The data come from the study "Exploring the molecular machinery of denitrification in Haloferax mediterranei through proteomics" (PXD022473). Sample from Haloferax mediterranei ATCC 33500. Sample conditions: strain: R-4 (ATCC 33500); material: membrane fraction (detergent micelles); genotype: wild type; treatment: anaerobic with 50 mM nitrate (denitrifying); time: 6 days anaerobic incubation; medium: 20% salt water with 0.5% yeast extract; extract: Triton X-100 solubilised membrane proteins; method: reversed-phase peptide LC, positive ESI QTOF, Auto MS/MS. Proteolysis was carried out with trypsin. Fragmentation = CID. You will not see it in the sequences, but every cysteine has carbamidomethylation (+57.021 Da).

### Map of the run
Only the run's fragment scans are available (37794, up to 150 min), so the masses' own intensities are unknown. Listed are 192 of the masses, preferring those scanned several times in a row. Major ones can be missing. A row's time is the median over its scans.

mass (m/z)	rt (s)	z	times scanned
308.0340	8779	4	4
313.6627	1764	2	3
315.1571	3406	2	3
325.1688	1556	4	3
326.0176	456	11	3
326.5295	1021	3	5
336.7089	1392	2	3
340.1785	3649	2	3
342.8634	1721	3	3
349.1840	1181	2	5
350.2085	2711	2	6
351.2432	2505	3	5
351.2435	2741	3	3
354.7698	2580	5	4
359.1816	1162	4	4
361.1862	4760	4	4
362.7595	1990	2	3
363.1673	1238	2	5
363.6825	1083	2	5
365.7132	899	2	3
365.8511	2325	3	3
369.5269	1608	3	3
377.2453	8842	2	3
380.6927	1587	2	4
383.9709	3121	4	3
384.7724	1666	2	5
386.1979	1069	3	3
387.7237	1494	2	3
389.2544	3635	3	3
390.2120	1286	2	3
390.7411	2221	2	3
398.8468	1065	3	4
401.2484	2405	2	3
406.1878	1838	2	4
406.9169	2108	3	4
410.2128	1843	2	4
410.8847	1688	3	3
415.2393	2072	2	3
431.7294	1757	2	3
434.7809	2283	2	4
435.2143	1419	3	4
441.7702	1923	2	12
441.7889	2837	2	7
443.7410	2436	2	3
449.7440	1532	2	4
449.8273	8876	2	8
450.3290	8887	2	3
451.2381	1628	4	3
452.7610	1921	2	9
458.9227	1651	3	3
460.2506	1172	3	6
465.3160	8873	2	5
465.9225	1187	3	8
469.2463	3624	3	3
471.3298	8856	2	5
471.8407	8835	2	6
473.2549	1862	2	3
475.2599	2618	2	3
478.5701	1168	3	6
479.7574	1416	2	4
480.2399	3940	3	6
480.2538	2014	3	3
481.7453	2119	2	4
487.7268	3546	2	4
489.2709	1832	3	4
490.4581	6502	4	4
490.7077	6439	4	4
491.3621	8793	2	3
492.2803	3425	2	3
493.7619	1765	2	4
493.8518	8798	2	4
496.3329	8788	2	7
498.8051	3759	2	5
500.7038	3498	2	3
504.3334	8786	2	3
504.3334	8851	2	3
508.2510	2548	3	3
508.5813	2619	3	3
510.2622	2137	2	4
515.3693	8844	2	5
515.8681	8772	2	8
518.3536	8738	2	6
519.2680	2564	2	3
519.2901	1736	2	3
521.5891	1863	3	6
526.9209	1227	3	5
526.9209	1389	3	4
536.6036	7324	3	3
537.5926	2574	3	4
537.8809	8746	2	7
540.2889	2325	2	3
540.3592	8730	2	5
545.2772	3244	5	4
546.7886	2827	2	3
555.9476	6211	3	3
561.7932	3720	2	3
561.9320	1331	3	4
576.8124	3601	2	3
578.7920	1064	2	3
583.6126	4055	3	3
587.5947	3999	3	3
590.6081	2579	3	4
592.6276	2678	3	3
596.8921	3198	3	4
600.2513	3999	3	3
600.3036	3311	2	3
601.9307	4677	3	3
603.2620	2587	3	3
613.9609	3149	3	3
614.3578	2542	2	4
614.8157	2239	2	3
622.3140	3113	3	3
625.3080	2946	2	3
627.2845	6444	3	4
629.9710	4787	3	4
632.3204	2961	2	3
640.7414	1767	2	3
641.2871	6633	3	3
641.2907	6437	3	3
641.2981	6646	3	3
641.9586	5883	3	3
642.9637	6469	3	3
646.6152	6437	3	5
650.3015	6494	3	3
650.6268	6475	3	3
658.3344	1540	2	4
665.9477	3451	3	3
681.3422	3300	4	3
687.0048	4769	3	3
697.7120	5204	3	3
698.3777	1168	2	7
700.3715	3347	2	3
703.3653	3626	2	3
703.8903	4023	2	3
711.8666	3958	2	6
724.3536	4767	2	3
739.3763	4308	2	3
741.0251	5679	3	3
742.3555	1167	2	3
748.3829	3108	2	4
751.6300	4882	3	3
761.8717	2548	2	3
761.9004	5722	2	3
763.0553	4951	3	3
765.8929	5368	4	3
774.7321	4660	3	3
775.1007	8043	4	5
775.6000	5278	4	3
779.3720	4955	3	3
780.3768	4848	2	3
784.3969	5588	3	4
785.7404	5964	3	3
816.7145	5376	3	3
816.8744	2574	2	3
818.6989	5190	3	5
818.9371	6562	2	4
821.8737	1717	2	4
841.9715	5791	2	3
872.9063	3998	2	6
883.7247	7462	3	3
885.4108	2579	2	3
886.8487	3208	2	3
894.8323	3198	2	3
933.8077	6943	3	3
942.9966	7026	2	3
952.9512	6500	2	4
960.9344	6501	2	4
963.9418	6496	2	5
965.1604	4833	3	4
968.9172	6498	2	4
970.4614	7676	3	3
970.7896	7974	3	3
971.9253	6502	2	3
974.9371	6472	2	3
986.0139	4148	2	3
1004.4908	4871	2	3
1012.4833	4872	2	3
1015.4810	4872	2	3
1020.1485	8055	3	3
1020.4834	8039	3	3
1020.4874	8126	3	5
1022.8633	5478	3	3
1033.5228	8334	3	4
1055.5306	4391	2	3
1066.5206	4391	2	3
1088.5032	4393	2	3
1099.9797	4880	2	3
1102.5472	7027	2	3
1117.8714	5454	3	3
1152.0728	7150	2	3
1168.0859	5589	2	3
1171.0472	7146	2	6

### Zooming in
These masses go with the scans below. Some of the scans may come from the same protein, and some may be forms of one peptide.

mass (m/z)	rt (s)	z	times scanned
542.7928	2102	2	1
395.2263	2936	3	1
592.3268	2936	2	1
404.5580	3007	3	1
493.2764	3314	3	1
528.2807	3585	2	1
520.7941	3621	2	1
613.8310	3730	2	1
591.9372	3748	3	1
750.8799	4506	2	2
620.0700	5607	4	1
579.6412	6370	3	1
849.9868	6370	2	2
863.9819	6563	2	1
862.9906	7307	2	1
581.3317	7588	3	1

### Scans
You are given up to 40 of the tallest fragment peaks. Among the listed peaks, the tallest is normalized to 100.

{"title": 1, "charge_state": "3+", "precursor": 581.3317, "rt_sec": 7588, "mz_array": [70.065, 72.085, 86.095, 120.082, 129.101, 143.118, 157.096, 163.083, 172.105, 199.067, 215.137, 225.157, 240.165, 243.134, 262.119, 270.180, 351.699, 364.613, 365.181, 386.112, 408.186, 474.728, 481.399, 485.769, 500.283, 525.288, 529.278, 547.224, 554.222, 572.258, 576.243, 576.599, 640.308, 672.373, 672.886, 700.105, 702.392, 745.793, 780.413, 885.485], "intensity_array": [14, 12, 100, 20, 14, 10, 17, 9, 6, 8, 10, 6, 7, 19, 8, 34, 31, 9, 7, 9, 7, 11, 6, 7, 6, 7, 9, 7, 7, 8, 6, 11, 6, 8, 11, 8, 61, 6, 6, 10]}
Assigned peaks: 702.39 is y6; 351.70 is y6(2+); 672.37 is y12(2+); 157.10 is b1 +[Carbamyl]-L; 270.18 is b2 +L; 172.11 is y3-18(2+); 129.10 is a1; 215.14 is int. LE-28; 243.13 is int. LE; 262.12 is int. NF; 529.28 is int. PGINF; 70.07 is P immonium; 86.10 is L/I immonium; 120.08 is F immonium
Proposed sequence: [Carbamyl]-LLEPGINFIPPFVSR (confidence 40%) or another sequence or form (confidence 60%)
Source protein: Phosphoesterase (hflC, I3R2N0), if the peptide is right

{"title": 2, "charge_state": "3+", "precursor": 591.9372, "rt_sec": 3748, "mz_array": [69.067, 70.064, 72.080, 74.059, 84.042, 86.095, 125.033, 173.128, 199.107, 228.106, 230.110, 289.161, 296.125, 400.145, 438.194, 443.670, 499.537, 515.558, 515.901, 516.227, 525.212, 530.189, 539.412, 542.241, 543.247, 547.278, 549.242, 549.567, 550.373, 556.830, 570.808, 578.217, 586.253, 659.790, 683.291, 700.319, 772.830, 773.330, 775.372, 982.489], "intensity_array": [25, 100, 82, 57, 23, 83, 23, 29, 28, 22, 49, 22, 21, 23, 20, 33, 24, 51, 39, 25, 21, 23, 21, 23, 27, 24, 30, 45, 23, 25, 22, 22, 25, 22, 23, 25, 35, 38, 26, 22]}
Assigned peaks: 400.15 is y3 +EDH; 659.79 is y11(2+); 772.83 is y13(2+) +PE; 515.56 is y13(3+); 549.24 is y14(3+) +T; 230.11 is b3 +GAT; 443.67 is y7-18(2+); 438.19 is b5-18; 586.25 is parent-17(3+); 70.06 is P immonium; 72.08 is V immonium; 74.06 is T immonium; 773.33 is y13(2+)+i
Proposed sequence: GATPEVTDVFGHYEDH (confidence 60%) or another sequence or form (confidence 40%)
Source protein: Potassium transporter Trk (trkA, I3R3G1), if the peptide is right

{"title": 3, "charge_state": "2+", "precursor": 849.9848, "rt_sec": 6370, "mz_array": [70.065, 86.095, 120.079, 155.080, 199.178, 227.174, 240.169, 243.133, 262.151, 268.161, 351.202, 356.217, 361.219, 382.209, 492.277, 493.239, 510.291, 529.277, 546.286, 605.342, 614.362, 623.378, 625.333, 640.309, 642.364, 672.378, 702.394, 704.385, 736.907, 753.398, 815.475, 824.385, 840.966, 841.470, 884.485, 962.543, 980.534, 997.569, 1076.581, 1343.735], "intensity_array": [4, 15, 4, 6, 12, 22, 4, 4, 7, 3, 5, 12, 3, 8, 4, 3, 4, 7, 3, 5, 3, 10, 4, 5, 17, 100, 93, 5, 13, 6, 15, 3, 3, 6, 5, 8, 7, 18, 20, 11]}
Assigned peaks: 262.15 is y2 +SR; 361.22 is y3 +V; 605.34 is y5 +PF; 702.39 is y6 +P; 815.48 is y7 +I; 962.54 is y8 +F; 1076.58 is y9 +N; 1343.74 is y12 +PGI; 672.38 is y12(2+); 736.91 is y13(2+) +E; 227.17 is b2 +LL; 356.22 is b3 +E; 510.29 is b5 +PG; 623.38 is b6 +I; 884.49 is b8 +NF; 997.57 is b9 +I; 492.28 is b5-18; 980.53 is b9-17; 199.18 is a2; 840.97 is parent-18(2+); 841.47 is parent-17(2+); 155.08 is int. PG; 243.13 is int. LE; 382.21 is int. PGIN; 529.28 is int. PGINF; 642.36 is int. PGINFI; 70.07 is P immonium; 86.10 is L/I immonium; 120.08 is F immonium
Proposed sequence: LLEPGINFIPPFVSR (confidence 99%)
Source protein: Phosphoesterase (hflC, I3R2N0)

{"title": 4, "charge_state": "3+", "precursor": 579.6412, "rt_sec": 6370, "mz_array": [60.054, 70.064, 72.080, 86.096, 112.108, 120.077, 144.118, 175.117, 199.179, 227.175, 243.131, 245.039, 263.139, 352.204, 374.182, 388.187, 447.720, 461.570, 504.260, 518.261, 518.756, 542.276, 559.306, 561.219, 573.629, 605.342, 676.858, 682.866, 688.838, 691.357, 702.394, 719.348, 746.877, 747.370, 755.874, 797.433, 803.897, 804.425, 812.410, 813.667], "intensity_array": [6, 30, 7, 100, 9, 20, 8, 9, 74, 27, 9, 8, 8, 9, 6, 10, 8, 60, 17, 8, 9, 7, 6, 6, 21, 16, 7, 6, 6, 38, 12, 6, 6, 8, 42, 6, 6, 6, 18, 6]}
Assigned peaks: 175.12 is y1 +R; 605.34 is y5; 702.39 is y6 +P; 755.87 is y13(2+); 812.41 is y14(2+) +L; 227.18 is b2 +LL; 746.88 is y13-18(2+); 747.37 is y13-17(2+); 803.90 is y14-17(2+); 199.18 is a2; 573.63 is parent-18(3+); 70.06 is P immonium; 72.08 is V immonium; 86.10 is L/I immonium
Proposed sequence: LLEPGINFIPPFVSR plus a calcium ion in place of two protons (+37.947 Da), site not determined (confidence 40%) or another sequence or form (confidence 60%)
Source protein: Phosphoesterase (hflC, I3R2N0), if the peptide is right

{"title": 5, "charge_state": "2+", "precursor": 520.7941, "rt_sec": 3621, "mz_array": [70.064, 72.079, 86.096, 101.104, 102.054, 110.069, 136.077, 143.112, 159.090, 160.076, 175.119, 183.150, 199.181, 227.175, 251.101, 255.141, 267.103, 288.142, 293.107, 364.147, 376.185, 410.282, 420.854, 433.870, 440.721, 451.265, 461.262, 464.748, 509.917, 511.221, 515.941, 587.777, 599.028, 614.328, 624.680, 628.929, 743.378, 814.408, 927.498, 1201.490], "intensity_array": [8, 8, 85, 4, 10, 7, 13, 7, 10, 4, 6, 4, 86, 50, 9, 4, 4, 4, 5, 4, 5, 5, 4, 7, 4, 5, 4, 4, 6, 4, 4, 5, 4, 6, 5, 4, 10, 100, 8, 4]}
Assigned peaks: 175.12 is y1 +R; 451.27 is y3 +LY; 614.33 is y4 +Y; 743.38 is y5 +E; 814.41 is y6 +A; 927.50 is y7 +I; 227.18 is b2 +LI; 199.18 is a2; 364.15 is int. AEY; 86.10 is L/I immonium; 102.05 is E immonium; 136.08 is Y immonium
Proposed sequence: LIAEYLYR (confidence 99%)
Source protein: Potassium transporter Trk (trkA, I3R3G1)

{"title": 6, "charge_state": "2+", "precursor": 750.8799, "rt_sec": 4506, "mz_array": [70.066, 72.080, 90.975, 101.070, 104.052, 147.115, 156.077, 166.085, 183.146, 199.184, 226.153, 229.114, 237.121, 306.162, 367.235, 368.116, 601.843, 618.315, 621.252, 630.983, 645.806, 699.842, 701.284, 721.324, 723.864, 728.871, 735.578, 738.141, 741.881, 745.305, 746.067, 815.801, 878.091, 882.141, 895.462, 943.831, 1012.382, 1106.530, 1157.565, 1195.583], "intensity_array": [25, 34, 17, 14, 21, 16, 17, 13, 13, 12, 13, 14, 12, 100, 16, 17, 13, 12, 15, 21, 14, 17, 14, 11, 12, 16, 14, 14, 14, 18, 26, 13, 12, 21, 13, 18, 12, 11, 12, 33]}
Assigned peaks: nothing assigned
Proposed sequence: unknown

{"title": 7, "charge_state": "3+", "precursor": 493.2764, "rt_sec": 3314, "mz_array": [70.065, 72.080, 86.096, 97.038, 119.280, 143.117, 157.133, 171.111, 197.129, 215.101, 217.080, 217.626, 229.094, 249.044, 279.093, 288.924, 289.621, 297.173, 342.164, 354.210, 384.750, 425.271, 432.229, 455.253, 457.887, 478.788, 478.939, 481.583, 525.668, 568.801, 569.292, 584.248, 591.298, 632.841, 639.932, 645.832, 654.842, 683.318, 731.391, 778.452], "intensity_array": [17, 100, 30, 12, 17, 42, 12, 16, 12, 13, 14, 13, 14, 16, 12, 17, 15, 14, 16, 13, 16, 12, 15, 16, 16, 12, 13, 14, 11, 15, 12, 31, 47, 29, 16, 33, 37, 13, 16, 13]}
Assigned peaks: nothing assigned
Proposed sequence: not identified

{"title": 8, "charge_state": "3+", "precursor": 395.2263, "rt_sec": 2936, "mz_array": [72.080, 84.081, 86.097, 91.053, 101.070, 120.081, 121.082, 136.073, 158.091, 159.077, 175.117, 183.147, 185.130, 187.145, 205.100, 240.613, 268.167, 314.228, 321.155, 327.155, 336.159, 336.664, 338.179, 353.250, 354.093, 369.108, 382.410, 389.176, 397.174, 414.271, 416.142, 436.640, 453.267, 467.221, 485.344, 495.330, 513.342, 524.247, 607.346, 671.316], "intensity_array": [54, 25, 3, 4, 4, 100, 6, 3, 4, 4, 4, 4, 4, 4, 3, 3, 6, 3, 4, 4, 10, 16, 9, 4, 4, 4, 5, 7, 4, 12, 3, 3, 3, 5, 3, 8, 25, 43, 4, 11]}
Assigned peaks: 175.12 is y1 +R; 338.18 is y2 +Y; 467.22 is y3 +E; 524.25 is y4 +G; 671.32 is y5 +F; 336.16 is y5(2+); 414.27 is b4; 513.34 is b5 +V; 158.09 is y1-17; 321.16 is y2-17; 327.16 is y5-18(2+); 495.33 is b5-18; 485.34 is a5; 185.13 is int. AL; 72.08 is V immonium; 84.08 is K-17 immonium; 86.10 is L/I immonium; 120.08 is F immonium; 136.07 is Y immonium; 121.08 is F immonium+i
Proposed sequence: KALTVFGEYR (confidence 90%)
Source protein: Phosphoesterase (hflC, I3R2N0)

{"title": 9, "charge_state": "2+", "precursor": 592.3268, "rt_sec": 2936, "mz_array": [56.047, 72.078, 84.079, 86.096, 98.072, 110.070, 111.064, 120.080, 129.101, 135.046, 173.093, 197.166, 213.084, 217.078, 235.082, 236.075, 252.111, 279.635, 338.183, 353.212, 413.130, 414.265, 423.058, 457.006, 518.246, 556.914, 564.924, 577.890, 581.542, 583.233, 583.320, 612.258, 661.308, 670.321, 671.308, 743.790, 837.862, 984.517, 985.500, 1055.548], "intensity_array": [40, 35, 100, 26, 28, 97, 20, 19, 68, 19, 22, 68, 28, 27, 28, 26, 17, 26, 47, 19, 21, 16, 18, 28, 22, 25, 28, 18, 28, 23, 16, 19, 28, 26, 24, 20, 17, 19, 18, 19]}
Same neutral mass as scan 8, at another charge and at about the same time. Shared peaks include scan 8's b4, y2 and y5.
Assigned peaks: 338.18 is y2 +YR; 671.31 is y5 +FGE; 984.52 is y8 +LTV; 1055.55 is y9 +A; 414.27 is b4; 583.32 is parent-18(2+); 72.08 is V immonium; 84.08 is K-17 immonium; 86.10 is L/I immonium; 120.08 is F immonium
Proposed sequence: KALTVFGEYR (confidence 99%)
Source protein: Phosphoesterase (hflC, I3R2N0)

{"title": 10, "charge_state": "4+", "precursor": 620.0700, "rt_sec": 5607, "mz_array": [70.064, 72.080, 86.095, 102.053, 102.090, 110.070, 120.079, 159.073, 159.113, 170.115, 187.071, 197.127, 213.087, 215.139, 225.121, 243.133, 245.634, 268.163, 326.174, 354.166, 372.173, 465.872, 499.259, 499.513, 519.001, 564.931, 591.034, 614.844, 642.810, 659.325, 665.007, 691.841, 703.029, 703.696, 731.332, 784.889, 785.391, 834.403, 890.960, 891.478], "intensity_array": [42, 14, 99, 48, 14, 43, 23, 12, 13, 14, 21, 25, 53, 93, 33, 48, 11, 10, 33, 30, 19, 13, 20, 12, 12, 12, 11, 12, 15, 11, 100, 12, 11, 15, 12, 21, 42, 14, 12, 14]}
Assigned peaks: 691.84 is y11(2+); 784.89 is y13(2+) +SV; 834.40 is y14(2+) +V; 890.96 is y15(2+) +I; 665.01 is y17(3+) +PD; 243.13 is b2 +EL; 372.17 is b3 +E; 225.12 is b2-18; 354.17 is b3-18; 891.48 is b8-18; 102.05 is a1; 215.14 is a2; 213.09 is int. PD; 70.06 is P immonium; 72.08 is V immonium; 86.10 is L/I immonium; 110.07 is H immonium
Proposed sequence: ELEIPDIVSVVHNPEHMSLYR (confidence 90%)
Source protein: Potassium transporter Trk (trkA, I3R3G1)

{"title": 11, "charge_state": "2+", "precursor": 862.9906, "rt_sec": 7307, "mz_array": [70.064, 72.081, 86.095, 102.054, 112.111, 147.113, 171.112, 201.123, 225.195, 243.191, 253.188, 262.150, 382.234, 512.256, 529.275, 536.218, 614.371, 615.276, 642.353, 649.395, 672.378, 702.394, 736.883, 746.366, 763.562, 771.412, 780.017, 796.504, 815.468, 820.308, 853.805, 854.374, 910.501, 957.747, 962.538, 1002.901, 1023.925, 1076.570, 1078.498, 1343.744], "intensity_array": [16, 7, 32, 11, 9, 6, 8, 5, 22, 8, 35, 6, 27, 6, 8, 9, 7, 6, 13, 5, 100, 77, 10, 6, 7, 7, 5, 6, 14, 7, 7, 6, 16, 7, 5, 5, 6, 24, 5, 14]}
Against scan 3, this peptide measures about 26.01 Da heavier. The peaks in common include that scan's y2, y6, y7, y8, y9, y12 and y12(2+). Moved by the same mass: that scan's b2 to 253.19, b3 to 382.23, b6 to 649.40, b8 to 910.50.
Assigned peaks: 262.15 is y2 +SR; 702.39 is y6; 815.47 is y7 +I; 962.54 is y8 +F; 1076.57 is y9 +N; 1343.74 is y12 +PGI; 672.38 is y12(2+); 253.19 is b2 +[Delta:H(2)C(2)]-LL; 382.23 is b3 +E; 649.40 is b6 +PGI; 910.50 is b8 +NF; 112.11 is a1; 225.20 is a2; 171.11 is int. GI; 529.28 is int. PGINF; 70.06 is P immonium; 72.08 is V immonium; 86.10 is L/I immonium; 102.05 is E immonium
Proposed sequence: [Delta:H(2)C(2)]-LLEPGINFIPPFVSR (confidence 85%) or another sequence or form (confidence 15%)
Source protein: Phosphoesterase (hflC, I3R2N0)

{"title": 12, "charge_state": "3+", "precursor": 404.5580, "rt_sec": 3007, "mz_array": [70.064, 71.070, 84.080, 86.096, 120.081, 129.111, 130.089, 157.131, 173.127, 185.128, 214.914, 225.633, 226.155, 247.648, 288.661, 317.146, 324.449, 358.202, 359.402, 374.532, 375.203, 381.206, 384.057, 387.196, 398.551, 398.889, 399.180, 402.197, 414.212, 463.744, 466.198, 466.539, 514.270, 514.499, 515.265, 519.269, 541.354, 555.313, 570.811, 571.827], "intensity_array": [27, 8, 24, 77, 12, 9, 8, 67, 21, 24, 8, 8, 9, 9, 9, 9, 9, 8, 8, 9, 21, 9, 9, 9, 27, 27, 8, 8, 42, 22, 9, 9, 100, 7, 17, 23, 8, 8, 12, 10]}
Assigned peaks: 247.65 is y3(2+) +YRR; 414.21 is y6(2+) +FGE; 463.74 is y7(2+) +V; 514.27 is y8(2+) +T; 570.81 is y9(2+) +L; 185.13 is b2 +AL; 519.27 is b9(2+); 157.13 is a2; 398.55 is parent-18(3+); 86.10 is L/I immonium; 120.08 is F immonium; 398.89 is parent-18(3+)+i
Proposed sequence: ALTVFGEYRR (confidence 90%)
Source protein: Phosphoesterase (hflC, I3R2N0)

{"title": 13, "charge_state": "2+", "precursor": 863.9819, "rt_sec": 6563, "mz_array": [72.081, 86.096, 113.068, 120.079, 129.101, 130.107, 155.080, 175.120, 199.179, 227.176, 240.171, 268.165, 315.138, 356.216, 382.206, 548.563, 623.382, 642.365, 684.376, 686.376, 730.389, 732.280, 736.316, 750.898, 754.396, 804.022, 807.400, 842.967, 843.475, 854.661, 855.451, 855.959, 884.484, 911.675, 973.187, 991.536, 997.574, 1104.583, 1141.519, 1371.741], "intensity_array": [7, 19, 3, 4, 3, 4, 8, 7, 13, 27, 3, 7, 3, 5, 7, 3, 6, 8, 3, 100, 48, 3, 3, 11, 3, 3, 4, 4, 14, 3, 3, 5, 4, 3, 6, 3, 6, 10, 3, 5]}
Assigned peaks: 175.12 is y1 +R; 730.39 is y6; 843.48 is y7 +I; 1104.58 is y9 +NF; 1371.74 is y12 +PGI; 686.38 is y12(2+); 750.90 is y13(2+) +E; 227.18 is b2 +LL; 356.22 is b3 +E; 623.38 is b6 +PGI; 884.48 is b8 +NF; 997.57 is b9 +I; 199.18 is a2; 268.17 is int. PGI; 642.37 is int. PGINFI; 72.08 is V immonium; 86.10 is L/I immonium; 120.08 is F immonium
Proposed sequence: LLEPGINFIPPFVS[Formyl]R (confidence 35%) or another sequence or form (confidence 65%)
Source protein: Phosphoesterase (hflC, I3R2N0), if the peptide is right

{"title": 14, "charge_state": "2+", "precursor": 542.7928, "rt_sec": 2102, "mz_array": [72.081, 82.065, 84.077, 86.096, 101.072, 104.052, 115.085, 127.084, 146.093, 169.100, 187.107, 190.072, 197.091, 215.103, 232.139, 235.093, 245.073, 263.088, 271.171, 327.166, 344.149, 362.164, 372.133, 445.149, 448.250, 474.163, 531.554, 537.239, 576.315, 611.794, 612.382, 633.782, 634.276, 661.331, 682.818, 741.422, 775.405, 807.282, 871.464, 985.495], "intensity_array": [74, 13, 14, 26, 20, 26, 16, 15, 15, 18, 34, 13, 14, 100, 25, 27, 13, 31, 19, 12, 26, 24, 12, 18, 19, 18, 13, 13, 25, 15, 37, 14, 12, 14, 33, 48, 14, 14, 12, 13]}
Assigned peaks: 232.14 is y2 +GR; 271.17 is y5(2+) +PIV; 612.38 is y6 +A; 741.42 is y7 +E; 985.50 is y9 +DE; 215.10 is b2 +VD; 344.15 is b3 +E; 197.09 is b2-18; 187.11 is a2; 72.08 is V immonium; 86.10 is L/I immonium
Proposed sequence: VDEEAPIVGR (confidence 90%)
Source protein: Potassium transporter Trk (trkA, I3R3G1)

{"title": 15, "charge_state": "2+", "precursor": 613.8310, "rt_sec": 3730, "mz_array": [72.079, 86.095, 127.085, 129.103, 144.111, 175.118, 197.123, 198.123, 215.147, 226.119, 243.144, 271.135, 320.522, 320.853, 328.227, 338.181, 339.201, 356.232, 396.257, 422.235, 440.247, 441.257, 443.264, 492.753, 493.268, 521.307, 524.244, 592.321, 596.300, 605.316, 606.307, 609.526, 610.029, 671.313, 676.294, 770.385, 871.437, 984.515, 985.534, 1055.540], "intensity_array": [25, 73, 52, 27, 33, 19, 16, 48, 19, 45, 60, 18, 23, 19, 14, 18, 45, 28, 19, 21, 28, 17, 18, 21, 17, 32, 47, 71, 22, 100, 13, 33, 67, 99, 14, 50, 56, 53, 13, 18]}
Relative to scan 8, the neutral mass is about 42.99 Da heavier. The peaks in common include that scan's y1, y2, y4 and y5.
Assigned peaks: 175.12 is y1 +R; 338.18 is y2 +Y; 524.24 is y4 +GE; 671.31 is y5 +F; 770.39 is y6 +V; 871.44 is y7 +T; 984.52 is y8 +L; 492.75 is y8(2+); 1055.54 is y9 +A; 243.14 is b2 +K[Carbamyl]A; 356.23 is b3 +L; 226.12 is b2-17; 339.20 is b3-17; 440.25 is b4-17; 144.11 is a1; 215.15 is a2; 605.32 is parent-17(2+); 72.08 is V immonium; 86.10 is L/I immonium
Proposed sequence: K[Carbamyl]ALTVFGEYR (confidence 80%) or [Carbamyl]-KALTVFGEYR (confidence 10%)
Source protein: Phosphoesterase (hflC, I3R2N0)

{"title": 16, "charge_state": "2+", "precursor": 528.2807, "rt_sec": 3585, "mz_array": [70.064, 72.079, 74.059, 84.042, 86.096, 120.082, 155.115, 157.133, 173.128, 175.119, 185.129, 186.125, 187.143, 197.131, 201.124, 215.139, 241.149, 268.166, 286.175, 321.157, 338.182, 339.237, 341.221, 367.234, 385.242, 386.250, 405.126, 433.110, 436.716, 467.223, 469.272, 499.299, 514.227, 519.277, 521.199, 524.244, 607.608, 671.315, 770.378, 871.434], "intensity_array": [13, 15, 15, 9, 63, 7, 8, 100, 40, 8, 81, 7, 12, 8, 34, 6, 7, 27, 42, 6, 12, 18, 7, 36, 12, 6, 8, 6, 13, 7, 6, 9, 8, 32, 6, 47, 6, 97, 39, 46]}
Against scan 9, the neutral mass is about 128.09 Da lighter. Shared peaks include scan 9's y2 and y5. Shifted by that mass: scan 9's b4 to 286.18 (b3 here).
Assigned peaks: 175.12 is y1 +R; 338.18 is y2 +Y; 467.22 is y3 +E; 524.24 is y4 +G; 671.32 is y5 +F; 770.38 is y6 +V; 871.43 is y7 +T; 185.13 is b2 +AL; 286.18 is b3 +T; 385.24 is b4 +V; 321.16 is y2-17; 268.17 is b3-18; 367.23 is b4-18; 157.13 is a2; 519.28 is parent-18(2+); 173.13 is int. TV-28; 187.14 is int. LT-28; 201.12 is int. TV; 215.14 is int. LT; 72.08 is V immonium; 74.06 is T immonium; 86.10 is L/I immonium; 120.08 is F immonium
Proposed sequence: ALTVFGEYR (confidence 99%)
Source protein: Phosphoesterase (hflC, I3R2N0)

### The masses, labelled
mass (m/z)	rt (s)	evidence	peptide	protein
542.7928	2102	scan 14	VDEEAPIVGR	trkA
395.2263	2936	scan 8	KALTVFGEYR	hflC
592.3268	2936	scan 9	KALTVFGEYR	hflC
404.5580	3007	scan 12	ALTVFGEYRR	hflC
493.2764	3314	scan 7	unassigned	-
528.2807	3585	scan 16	ALTVFGEYR	hflC
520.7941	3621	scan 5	LIAEYLYR	trkA
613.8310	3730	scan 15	K[Carbamyl]ALTVFGEYR (site uncertain)	hflC
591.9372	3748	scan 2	GATPEVTDVFGHYEDH (uncertain)	trkA, if the peptide is right
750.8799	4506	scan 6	unassigned	-
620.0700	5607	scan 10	ELEIPDIVSVVHNPEHMSLYR	trkA
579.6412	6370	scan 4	LLEPGINFIPPFVSR, carrying a calcium ion in place of two protons (+37.947 Da) at an undetermined site (only a guess)	hflC, if the peptide is right
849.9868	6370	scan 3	LLEPGINFIPPFVSR	hflC
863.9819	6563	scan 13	LLEPGINFIPPFVS[Formyl]R (only a guess)	hflC, if the peptide is right
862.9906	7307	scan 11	[Delta:H(2)C(2)]-LLEPGINFIPPFVSR	hflC
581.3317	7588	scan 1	[Carbamyl]-LLEPGINFIPPFVSR (only a guess)	hflC, if the peptide is right

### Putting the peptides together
- Scans 3, 8, 9, 11, 12, 15 and 16: 4 peptides of Phosphoesterase (hflC, I3R2N0). These scans cover residues 42-67 of its 426 residues. Scans 1, 4 and 13 may belong here too.
- Scans 5, 10 and 14: 3 peptides of Potassium transporter Trk (trkA, I3R3G1). These scans cover residues 88-108, 121-128 and 152-161 of its 226 residues. Scan 2 may belong here too.